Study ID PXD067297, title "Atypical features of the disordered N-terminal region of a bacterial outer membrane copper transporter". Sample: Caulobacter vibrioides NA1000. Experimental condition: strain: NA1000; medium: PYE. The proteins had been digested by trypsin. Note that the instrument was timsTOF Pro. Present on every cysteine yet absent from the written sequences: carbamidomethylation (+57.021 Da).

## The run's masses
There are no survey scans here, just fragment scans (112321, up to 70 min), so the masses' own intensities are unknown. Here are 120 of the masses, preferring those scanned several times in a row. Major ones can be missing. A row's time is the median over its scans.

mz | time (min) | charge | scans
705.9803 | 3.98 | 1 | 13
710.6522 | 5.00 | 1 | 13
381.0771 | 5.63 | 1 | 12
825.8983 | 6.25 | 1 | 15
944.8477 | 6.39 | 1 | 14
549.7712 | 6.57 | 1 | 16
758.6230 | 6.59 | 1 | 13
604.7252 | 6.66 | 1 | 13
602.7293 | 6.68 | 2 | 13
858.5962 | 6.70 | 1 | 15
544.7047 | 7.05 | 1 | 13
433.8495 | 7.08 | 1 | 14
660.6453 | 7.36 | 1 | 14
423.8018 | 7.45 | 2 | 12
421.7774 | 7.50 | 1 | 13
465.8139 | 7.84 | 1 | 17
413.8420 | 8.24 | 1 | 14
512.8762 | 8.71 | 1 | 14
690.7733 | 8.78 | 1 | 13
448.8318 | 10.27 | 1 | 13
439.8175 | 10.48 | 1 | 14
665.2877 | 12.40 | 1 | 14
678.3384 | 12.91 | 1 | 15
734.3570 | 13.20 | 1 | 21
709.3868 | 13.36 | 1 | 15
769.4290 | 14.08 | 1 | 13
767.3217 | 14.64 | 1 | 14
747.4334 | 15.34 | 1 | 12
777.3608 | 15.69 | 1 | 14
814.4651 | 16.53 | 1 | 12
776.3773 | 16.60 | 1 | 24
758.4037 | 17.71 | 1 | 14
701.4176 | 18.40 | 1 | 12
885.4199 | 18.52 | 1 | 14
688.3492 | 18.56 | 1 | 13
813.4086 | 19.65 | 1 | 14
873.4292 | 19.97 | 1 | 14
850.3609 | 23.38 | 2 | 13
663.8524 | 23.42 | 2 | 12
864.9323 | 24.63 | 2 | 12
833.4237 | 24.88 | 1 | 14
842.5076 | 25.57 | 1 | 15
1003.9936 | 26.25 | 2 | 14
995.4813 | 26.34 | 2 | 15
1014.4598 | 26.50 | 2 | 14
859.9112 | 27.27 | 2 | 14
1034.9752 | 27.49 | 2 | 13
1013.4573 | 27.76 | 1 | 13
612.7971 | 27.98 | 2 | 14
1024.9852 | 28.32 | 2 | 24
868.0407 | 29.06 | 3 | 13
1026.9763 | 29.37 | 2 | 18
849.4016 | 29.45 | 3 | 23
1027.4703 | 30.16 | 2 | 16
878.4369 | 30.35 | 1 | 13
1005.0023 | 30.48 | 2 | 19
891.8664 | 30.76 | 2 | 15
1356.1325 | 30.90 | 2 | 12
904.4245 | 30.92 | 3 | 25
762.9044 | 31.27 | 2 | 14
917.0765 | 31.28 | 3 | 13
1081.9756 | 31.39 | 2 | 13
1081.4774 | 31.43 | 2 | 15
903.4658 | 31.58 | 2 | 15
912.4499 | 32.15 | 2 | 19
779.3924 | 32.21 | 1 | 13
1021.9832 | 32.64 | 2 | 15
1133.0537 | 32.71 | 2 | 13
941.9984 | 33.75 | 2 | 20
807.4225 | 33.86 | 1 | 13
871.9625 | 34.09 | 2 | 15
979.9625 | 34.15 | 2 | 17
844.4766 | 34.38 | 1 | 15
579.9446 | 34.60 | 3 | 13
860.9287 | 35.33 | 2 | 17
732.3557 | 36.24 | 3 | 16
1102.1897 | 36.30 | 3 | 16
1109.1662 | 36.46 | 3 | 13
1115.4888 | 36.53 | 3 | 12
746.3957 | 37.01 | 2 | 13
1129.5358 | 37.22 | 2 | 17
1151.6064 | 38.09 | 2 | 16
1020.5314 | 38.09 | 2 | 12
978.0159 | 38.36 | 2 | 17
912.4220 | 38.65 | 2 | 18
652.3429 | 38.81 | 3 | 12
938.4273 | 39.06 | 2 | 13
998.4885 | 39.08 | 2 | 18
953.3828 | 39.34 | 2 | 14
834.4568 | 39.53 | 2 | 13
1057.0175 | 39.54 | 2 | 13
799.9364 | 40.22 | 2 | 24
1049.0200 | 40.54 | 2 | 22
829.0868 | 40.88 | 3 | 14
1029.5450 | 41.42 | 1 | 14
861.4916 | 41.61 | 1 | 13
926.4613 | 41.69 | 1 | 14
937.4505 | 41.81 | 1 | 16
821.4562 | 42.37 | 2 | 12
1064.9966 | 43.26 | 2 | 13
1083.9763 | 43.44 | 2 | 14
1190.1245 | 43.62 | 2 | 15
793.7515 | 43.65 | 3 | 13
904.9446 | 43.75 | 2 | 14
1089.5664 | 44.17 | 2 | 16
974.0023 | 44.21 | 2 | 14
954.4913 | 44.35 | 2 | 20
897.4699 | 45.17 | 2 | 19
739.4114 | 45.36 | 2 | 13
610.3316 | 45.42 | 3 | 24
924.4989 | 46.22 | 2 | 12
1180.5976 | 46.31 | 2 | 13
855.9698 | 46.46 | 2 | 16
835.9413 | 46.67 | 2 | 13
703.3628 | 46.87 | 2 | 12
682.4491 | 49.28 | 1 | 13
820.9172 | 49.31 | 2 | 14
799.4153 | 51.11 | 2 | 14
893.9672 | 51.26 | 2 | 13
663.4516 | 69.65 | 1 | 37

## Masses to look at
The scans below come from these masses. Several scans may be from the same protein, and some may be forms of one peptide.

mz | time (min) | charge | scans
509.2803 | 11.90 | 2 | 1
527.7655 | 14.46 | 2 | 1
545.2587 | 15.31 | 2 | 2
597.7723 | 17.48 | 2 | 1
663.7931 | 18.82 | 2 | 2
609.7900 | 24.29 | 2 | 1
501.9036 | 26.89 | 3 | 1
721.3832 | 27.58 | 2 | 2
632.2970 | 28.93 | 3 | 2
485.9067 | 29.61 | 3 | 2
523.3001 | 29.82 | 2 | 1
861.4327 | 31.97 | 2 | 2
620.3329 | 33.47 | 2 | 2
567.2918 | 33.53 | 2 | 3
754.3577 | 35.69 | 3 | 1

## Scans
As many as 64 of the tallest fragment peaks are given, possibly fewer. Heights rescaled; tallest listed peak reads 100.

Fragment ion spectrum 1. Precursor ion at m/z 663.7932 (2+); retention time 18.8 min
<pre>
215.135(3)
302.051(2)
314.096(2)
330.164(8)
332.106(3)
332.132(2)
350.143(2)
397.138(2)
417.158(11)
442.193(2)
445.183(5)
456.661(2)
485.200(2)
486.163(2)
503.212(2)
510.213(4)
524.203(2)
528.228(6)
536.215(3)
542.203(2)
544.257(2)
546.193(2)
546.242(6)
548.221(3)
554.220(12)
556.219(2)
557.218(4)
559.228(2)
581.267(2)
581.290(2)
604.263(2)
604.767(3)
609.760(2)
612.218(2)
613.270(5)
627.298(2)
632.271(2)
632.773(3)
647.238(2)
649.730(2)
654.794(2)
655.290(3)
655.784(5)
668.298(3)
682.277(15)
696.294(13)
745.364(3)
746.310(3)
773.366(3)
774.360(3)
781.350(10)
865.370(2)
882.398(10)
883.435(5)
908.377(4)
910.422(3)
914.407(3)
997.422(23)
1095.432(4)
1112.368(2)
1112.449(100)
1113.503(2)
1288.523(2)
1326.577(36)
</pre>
Putative peptide: TIDDTVQHPDGE, firm, 99%
From: CTP synthase (pyrG, B8GW64)
Ions assigned:
y4: 417.158
y5: 554.220
y6: 682.277
y7: 781.350
y8: 882.398
y9: 997.422
y10: 1112.449
y11²⁺: 613.270
b3: 330.164
b5: 546.242
b7: 773.366
b8: 910.422
y5-H2O: 536.215
y8-NH3: 865.370
y10-NH3: 1095.432
y10-NH3²⁺: 548.221
y11-H2O²⁺: 604.263
y11-NH3²⁺: 604.767
b5-H2O: 528.228
b6-H2O: 627.298
b11-H2O²⁺: 581.267
precursor-H2O²⁺: 654.794
precursor-NH3²⁺: 655.290
precursor: 1326.577
int DDT-H2O: 314.096
int DDT: 332.106
int HPD: 350.143

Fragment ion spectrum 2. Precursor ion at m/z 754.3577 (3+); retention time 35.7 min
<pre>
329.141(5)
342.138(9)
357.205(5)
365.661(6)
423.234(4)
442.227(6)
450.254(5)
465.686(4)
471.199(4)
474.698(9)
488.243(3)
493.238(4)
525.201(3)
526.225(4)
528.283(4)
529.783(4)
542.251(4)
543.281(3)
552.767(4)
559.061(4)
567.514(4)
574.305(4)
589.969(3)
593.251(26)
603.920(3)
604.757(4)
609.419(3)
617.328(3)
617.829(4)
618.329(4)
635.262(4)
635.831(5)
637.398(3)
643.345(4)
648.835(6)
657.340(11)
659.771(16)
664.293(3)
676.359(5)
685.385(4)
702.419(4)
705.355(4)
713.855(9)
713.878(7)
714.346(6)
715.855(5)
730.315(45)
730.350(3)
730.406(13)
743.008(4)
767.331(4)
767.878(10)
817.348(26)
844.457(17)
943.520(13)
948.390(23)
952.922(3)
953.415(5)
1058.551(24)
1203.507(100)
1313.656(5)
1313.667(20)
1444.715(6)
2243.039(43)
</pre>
Putative peptide: KLDPYLNVDPGTMSPYQHGE, firm, 99%
From: CTP synthase (pyrG, B8GW64)
Ions assigned:
y3: 342.138
y6: 730.315
y6²⁺: 365.661
y7: 817.348
y8: 948.390
y8²⁺: 474.698
y11: 1203.507
y12²⁺: 659.771
y17²⁺: 952.922
b5: 617.328
b6: 730.406
b7: 844.457
b8: 943.520
b9: 1058.551
b9²⁺: 529.783
b12: 1313.667
b12²⁺: 657.340
b13: 1444.715
y11-H2O²⁺: 593.251
b13-H2O²⁺: 713.855
b13-NH3²⁺: 714.346
a6: 702.419
int LNVD: 442.227
y17²⁺ 13C: 953.415

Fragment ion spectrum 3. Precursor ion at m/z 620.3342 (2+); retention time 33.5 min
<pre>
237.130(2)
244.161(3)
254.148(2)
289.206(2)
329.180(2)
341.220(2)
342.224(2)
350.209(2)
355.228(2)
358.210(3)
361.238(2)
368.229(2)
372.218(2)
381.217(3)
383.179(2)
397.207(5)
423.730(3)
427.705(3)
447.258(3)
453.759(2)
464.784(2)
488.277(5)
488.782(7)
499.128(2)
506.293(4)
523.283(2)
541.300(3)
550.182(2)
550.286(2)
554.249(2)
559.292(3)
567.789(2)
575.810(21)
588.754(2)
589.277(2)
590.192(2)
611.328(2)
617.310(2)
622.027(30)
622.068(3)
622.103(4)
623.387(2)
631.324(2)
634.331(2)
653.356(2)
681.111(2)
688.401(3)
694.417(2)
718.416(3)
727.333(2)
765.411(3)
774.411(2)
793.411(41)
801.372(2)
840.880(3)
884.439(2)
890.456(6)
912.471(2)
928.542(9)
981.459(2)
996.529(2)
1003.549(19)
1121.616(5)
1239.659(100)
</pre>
Putative peptide: SRPFAPHPLFA, firm, 99%
From: CTP synthase (pyrG, B8GW64)
Ions assigned:
y3: 350.209
y4: 447.258
y9: 996.529
b5: 559.292
b7: 793.411
b7²⁺: 397.207
b8: 890.456
b9: 1003.549
b10²⁺: 575.810
a7: 765.411
precursor-H2O²⁺: 611.328
precursor: 1239.659
int PLF: 358.210

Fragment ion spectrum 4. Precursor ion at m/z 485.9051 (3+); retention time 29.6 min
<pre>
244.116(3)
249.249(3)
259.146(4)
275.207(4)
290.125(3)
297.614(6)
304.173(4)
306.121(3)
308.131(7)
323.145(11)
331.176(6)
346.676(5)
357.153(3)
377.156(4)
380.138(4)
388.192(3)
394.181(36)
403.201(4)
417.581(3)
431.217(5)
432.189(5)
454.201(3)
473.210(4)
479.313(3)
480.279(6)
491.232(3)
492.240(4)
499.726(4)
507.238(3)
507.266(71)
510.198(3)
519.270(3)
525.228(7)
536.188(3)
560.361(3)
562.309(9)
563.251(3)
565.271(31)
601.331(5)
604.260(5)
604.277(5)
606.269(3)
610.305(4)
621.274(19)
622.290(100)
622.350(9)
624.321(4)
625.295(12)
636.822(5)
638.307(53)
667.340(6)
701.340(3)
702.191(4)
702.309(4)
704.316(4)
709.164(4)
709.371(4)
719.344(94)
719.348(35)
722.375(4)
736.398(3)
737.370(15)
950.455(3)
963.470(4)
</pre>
Putative peptide: NAHAIMVPGGFGER, good, 90%
From: CTP synthase (pyrG, B8GW64)
Ions assigned:
y5: 565.271
y6: 622.290
y7: 719.348
b3: 323.145
b4: 394.181
b5: 507.266
b6: 638.307
b7: 737.370
y6-H2O: 604.277
y7-H2O: 701.340
y7-NH3: 702.309
b3-NH3: 306.121
b4-NH3: 377.156
b6-NH3: 621.274

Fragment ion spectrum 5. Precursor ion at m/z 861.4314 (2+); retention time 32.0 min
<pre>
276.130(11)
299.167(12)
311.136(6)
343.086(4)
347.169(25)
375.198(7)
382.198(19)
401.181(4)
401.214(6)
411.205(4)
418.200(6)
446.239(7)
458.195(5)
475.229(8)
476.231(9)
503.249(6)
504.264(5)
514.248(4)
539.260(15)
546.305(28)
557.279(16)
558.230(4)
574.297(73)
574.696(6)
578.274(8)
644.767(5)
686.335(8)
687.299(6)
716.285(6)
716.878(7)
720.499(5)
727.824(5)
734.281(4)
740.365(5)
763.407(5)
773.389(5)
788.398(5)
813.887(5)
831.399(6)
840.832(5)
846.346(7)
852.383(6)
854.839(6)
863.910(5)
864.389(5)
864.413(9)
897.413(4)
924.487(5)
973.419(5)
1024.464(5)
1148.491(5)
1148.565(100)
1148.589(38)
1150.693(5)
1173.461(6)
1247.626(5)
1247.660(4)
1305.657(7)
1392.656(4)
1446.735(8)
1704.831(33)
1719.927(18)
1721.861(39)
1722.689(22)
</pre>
Putative peptide: FQAAGVPTVDYGNNIR, tentative, 55%; another sequence or form, tentative, 45%
From: Urocanate hydratase (hutU, B8H2R9), if the peptide is right
Ions assigned:
y10: 1148.565
y11: 1247.626
y14: 1446.735
b2: 276.130
b3: 347.169
b5: 475.229
b6: 574.297
b4-NH3: 401.181
b5-NH3: 458.195
b6-NH3: 557.279
a6: 546.305
precursor: 1721.861

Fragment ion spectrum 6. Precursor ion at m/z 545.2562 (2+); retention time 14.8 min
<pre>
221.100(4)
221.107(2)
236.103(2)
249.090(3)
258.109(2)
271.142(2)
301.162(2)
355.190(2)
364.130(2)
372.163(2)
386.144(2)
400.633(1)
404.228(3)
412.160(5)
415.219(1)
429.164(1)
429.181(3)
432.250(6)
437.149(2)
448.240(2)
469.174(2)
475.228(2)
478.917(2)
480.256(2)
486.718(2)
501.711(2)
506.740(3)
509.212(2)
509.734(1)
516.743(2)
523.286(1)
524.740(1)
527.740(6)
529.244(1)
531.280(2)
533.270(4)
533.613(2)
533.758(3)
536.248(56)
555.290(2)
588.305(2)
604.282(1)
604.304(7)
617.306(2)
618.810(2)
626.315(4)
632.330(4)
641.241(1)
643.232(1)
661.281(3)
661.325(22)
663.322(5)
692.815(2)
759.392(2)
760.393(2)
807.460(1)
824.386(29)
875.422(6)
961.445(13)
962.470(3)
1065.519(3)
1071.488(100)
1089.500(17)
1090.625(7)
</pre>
Putative peptide: QHYGGDLSGR, firm, 99%
From: Urocanate hydratase (hutU, B8H2R9)
Ions assigned:
y4: 432.250
y6: 604.304
y7: 661.325
y8: 824.386
y9: 961.445
b3: 429.181
y3-H2O: 301.162
b3-NH3: 412.160
b4-NH3: 469.174
precursor-H2O²⁺: 536.248
precursor: 1089.500

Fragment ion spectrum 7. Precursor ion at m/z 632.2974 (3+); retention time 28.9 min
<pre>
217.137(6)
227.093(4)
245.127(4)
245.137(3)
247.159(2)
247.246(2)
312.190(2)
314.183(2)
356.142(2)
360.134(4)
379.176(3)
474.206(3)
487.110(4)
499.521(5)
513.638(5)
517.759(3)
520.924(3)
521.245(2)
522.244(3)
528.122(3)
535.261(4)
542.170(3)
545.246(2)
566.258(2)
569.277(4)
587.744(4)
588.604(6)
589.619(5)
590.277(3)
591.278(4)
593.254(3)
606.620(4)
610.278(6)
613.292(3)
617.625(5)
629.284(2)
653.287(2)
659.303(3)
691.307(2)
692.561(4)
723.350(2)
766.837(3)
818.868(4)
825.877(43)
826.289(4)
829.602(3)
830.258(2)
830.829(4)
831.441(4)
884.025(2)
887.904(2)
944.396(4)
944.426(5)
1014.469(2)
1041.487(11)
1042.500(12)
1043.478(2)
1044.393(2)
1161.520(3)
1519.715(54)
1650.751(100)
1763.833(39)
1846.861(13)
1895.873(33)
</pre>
Putative peptide: MLMNNLHPDVAERPEE, tentative, 50%; another sequence or form, tentative, 50%
From: Urocanate hydratase (hutU, B8H2R9), if the peptide is right
Ions assigned:
y5: 659.303
y8: 944.426
y9: 1041.487
y9²⁺: 521.245
y13: 1519.715
y14: 1650.751
y14²⁺: 825.877
y15: 1763.833
b2: 245.137
y3-H2O: 356.142
y10-NH3: 1161.520
b11-NH3²⁺: 610.278
a2: 217.137
int MNN: 360.134

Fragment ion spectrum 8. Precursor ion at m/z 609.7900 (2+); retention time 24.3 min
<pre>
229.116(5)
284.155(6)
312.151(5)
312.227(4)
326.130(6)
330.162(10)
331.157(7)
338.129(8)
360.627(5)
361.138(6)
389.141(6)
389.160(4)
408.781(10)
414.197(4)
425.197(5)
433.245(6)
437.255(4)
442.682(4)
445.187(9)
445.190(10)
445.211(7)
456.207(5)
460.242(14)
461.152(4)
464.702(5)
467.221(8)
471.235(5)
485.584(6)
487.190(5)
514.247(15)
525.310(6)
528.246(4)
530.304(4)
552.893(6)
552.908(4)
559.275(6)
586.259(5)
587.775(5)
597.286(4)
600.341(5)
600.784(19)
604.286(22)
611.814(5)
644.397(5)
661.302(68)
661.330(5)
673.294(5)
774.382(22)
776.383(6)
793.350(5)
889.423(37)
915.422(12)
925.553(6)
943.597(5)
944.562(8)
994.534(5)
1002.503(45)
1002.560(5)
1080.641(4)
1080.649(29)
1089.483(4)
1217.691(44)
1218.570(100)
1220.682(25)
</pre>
Putative peptide: TDLDLGHYER, firm, 99%
From: CTP synthase (pyrG, B8GW64)
Ions assigned:
y3: 467.221
y4: 604.286
y5: 661.302
y5²⁺: 331.157
y6: 774.382
y7: 889.423
y7²⁺: 445.211
y8: 1002.503
y9²⁺: 559.275
b3: 330.162
b4: 445.190
b8: 915.422
b3-H2O: 312.151
b6-H2O: 597.286
precursor-H2O²⁺: 600.784
precursor: 1218.570
int LGHY: 471.235
int GHYE: 487.190

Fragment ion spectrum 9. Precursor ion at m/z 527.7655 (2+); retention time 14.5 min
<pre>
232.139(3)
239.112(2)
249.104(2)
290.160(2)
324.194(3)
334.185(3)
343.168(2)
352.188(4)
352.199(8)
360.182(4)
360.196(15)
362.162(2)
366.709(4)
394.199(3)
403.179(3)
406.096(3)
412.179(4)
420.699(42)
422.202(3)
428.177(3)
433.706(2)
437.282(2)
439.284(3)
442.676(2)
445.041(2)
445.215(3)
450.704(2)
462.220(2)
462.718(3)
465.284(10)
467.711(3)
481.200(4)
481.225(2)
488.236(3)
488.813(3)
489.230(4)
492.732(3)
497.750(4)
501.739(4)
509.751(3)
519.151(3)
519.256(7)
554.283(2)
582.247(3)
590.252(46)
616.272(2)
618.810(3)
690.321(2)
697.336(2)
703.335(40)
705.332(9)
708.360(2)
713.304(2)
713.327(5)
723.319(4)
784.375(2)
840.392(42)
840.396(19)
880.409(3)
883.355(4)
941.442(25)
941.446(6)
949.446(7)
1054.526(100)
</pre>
Putative peptide: LTHIDDQGR, firm, 99%
From: Cyclic pyranopterin monophosphate synthase (moaC, B8GWX1)
Ions assigned:
y2: 232.139
y3: 360.196
y5: 590.252
y6: 703.335
y7: 840.396
y7²⁺: 420.699
y8: 941.442
b3: 352.199
b4: 465.284
b8: 880.409
y3-NH3: 343.168
y8-H2O²⁺: 462.220
y8-NH3²⁺: 462.718
b3-H2O: 334.185
precursor-NH3²⁺: 519.256
precursor: 1054.526
int TH: 239.112
int HIDD: 481.200

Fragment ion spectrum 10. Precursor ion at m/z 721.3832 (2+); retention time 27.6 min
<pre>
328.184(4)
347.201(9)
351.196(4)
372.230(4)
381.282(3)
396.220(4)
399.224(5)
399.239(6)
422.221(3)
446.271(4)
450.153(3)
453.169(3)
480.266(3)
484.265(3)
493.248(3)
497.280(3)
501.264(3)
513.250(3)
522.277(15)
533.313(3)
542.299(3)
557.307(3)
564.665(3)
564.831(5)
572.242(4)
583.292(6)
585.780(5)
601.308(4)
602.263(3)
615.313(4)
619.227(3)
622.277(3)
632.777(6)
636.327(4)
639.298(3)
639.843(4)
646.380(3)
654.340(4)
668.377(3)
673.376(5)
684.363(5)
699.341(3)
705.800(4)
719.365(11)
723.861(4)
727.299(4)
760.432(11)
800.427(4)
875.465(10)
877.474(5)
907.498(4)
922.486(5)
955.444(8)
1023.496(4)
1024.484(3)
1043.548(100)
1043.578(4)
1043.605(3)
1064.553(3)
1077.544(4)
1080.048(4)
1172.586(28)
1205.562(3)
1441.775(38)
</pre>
Putative peptide: VAVEPADGGLSVTAR, firm, 99%
From: Cyclic pyranopterin monophosphate synthase (moaC, B8GWX1)
Ions assigned:
y3: 347.201
y4: 446.271
y5: 533.313
y6: 646.380
y8: 760.432
y9: 875.465
y11: 1043.548
y11²⁺: 522.277
y12: 1172.586
y13²⁺: 636.327
b4: 399.224
b12-H2O: 1077.544

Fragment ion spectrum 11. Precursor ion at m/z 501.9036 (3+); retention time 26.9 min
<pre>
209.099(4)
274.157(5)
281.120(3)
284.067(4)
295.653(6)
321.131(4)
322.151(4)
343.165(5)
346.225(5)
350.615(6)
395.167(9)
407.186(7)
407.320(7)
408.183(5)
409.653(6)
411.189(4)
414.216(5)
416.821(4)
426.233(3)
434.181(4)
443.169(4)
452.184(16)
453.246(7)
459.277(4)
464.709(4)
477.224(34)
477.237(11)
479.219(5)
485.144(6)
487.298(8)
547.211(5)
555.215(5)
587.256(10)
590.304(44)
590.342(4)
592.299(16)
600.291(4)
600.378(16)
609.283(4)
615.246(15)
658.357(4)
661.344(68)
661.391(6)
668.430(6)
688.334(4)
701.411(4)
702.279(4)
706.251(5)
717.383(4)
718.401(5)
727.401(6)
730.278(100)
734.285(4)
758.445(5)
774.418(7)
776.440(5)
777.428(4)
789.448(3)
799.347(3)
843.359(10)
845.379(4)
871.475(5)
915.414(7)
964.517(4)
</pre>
Putative peptide: HADAGYDIALACAR, firm, 99%
From: Urocanate hydratase (hutU, B8H2R9)
Ions assigned:
y4: 477.224
y5: 590.304
y5²⁺: 295.653
y6: 661.344
y7: 774.418
b2: 209.099
b4: 395.167
b5: 452.184
b6: 615.246
b7: 730.278
b8: 843.359
b5-H2O: 434.181
a6: 587.256
a7: 702.279

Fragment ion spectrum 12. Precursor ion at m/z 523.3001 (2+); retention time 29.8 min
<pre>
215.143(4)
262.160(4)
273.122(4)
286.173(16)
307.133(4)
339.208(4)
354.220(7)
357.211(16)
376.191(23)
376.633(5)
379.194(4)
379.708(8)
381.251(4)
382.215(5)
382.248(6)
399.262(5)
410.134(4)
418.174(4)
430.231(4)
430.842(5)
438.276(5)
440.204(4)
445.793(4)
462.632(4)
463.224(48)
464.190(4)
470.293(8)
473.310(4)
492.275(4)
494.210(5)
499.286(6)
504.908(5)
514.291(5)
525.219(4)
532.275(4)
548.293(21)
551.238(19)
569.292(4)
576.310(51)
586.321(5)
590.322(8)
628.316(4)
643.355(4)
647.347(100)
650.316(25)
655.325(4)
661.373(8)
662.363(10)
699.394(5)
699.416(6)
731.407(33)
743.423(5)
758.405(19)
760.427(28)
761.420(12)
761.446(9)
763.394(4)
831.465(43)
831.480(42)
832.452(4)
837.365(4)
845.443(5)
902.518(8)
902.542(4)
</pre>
Putative peptide: TLALAISGSGR, firm, 99%
From: Cyclic pyranopterin monophosphate synthase (moaC, B8GWX1)
Ions assigned:
y4: 376.191
y5: 463.224
y6: 576.310
y7: 647.347
y8: 760.427
y9: 831.465
b2: 215.143
b3: 286.173
b4: 399.262
b5: 470.293
b4-H2O: 381.251
precursor-H2O²⁺: 514.291

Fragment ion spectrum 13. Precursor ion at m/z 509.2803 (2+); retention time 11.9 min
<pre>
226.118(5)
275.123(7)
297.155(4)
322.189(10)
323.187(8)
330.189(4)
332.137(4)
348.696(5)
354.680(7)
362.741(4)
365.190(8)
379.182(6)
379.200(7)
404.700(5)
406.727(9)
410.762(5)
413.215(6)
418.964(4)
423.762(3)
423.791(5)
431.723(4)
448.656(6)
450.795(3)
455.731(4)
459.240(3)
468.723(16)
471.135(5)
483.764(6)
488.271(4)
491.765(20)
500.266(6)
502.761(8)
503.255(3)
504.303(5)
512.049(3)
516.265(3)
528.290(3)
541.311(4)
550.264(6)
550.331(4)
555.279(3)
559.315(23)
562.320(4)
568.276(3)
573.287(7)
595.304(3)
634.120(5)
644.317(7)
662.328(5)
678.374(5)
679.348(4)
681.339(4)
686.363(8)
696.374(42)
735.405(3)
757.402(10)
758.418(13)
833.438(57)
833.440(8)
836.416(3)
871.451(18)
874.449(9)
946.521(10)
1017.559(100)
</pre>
Putative peptide: ALHHGGLANK, firm, 99%
From: CTP synthase (pyrG, B8GW64)
Ions assigned:
y6: 559.315
y7: 696.374
y7²⁺: 348.696
y8: 833.438
y9: 946.521
b3: 322.189
b4: 459.240
b5: 516.265
b6: 573.287
b7: 686.363
b8: 757.402
b9: 871.451
y7-NH3: 679.348
b6-H2O: 555.279
a5: 488.271
precursor: 1017.559
int HGGL: 365.190

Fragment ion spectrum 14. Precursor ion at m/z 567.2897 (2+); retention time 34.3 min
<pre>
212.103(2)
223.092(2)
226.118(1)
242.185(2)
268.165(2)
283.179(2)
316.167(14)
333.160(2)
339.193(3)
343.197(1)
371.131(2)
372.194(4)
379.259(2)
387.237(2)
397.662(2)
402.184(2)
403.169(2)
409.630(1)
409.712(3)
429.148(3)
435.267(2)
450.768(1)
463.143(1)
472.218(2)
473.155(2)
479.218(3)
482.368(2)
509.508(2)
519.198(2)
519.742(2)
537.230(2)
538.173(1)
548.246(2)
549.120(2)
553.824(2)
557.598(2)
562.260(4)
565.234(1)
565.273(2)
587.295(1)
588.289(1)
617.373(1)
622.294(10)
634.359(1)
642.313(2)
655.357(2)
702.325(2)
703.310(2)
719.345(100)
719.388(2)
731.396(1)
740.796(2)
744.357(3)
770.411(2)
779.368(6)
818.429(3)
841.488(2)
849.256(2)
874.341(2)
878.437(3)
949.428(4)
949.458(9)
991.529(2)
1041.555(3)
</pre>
Against scan 4, this peptide measures about 322.13 Da lighter. The peaks in common include scan 4's y5, y6 and y7.
Putative peptide: AIMVPGGFGER, firm, 99%
From: CTP synthase (pyrG, B8GW64)
Ions assigned:
y5: 565.273
y6: 622.294
y7: 719.345
y8²⁺: 409.712
y9: 949.458
b3: 316.167
y5-NH3: 548.246
y7-NH3: 702.325
int PGG: 212.103

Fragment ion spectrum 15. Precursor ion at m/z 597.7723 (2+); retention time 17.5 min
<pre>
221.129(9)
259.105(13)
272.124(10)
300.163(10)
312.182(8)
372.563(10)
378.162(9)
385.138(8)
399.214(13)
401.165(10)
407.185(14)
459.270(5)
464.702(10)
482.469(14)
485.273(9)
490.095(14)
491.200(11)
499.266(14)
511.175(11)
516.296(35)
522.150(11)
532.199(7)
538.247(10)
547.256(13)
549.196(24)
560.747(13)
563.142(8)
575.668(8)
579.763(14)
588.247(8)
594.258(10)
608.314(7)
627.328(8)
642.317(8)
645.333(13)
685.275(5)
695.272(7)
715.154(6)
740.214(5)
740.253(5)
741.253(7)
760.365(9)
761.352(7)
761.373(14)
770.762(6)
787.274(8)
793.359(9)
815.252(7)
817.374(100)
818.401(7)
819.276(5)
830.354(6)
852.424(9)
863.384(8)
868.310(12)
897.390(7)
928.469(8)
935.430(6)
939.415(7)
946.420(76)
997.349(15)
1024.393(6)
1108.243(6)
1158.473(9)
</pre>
Putative peptide: TFEGDEGAAAAR, firm, 99%
From: CTP synthase (pyrG, B8GW64)
Ions assigned:
y5: 459.270
y6: 516.296
y7: 645.333
y8: 760.365
y9: 817.374
y10: 946.420
y11²⁺: 547.256
b3: 378.162
y3-NH3: 300.163
y6-NH3: 499.266
y7-H2O: 627.328
y10-H2O²⁺: 464.702
y11-H2O²⁺: 538.247
b5-H2O: 532.199
a2: 221.129

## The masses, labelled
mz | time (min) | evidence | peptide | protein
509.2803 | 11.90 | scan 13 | ALHHGGLANK | pyrG
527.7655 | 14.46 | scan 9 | LTHIDDQGR | moaC
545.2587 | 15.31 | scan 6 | QHYGGDLSGR | hutU
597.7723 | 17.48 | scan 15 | TFEGDEGAAAAR | pyrG
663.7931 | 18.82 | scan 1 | TIDDTVQHPDGE | pyrG
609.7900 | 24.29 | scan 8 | TDLDLGHYER | pyrG
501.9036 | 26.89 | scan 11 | HADAGYDIALACAR | hutU
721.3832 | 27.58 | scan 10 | VAVEPADGGLSVTAR | moaC
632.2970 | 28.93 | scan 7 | MLMNNLHPDVAERPEE (only a guess) | hutU, if the peptide is right
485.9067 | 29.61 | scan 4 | NAHAIMVPGGFGER | pyrG
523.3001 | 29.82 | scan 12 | TLALAISGSGR | moaC
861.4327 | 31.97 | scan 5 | FQAAGVPTVDYGNNIR (uncertain) | hutU, if the peptide is right
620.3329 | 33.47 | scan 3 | SRPFAPHPLFA | pyrG
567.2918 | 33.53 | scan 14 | AIMVPGGFGER | pyrG
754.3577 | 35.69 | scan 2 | KLDPYLNVDPGTMSPYQHGE | pyrG

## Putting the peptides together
- Scans 1, 2, 3, 4, 8, 13, 14 and 15: 8 peptides of CTP synthase (pyrG, B8GW64). These scans cover residues 39-58, 68-77, 284-295, 317-326, 338-349, 352-365 and 527-537 of its 550 residues.
- Scans 6 and 11: 2 peptides of Urocanate hydratase (hutU, B8H2R9). These scans cover residues 157-166 and 531-544 of its 554 residues. Scans 5 and 7 may belong here too.
- Scans 9, 10 and 12: 3 peptides of Cyclic pyranopterin monophosphate synthase (moaC, B8GWX1). These scans cover residues 4-12, 40-50 and 86-100 of its 158 residues.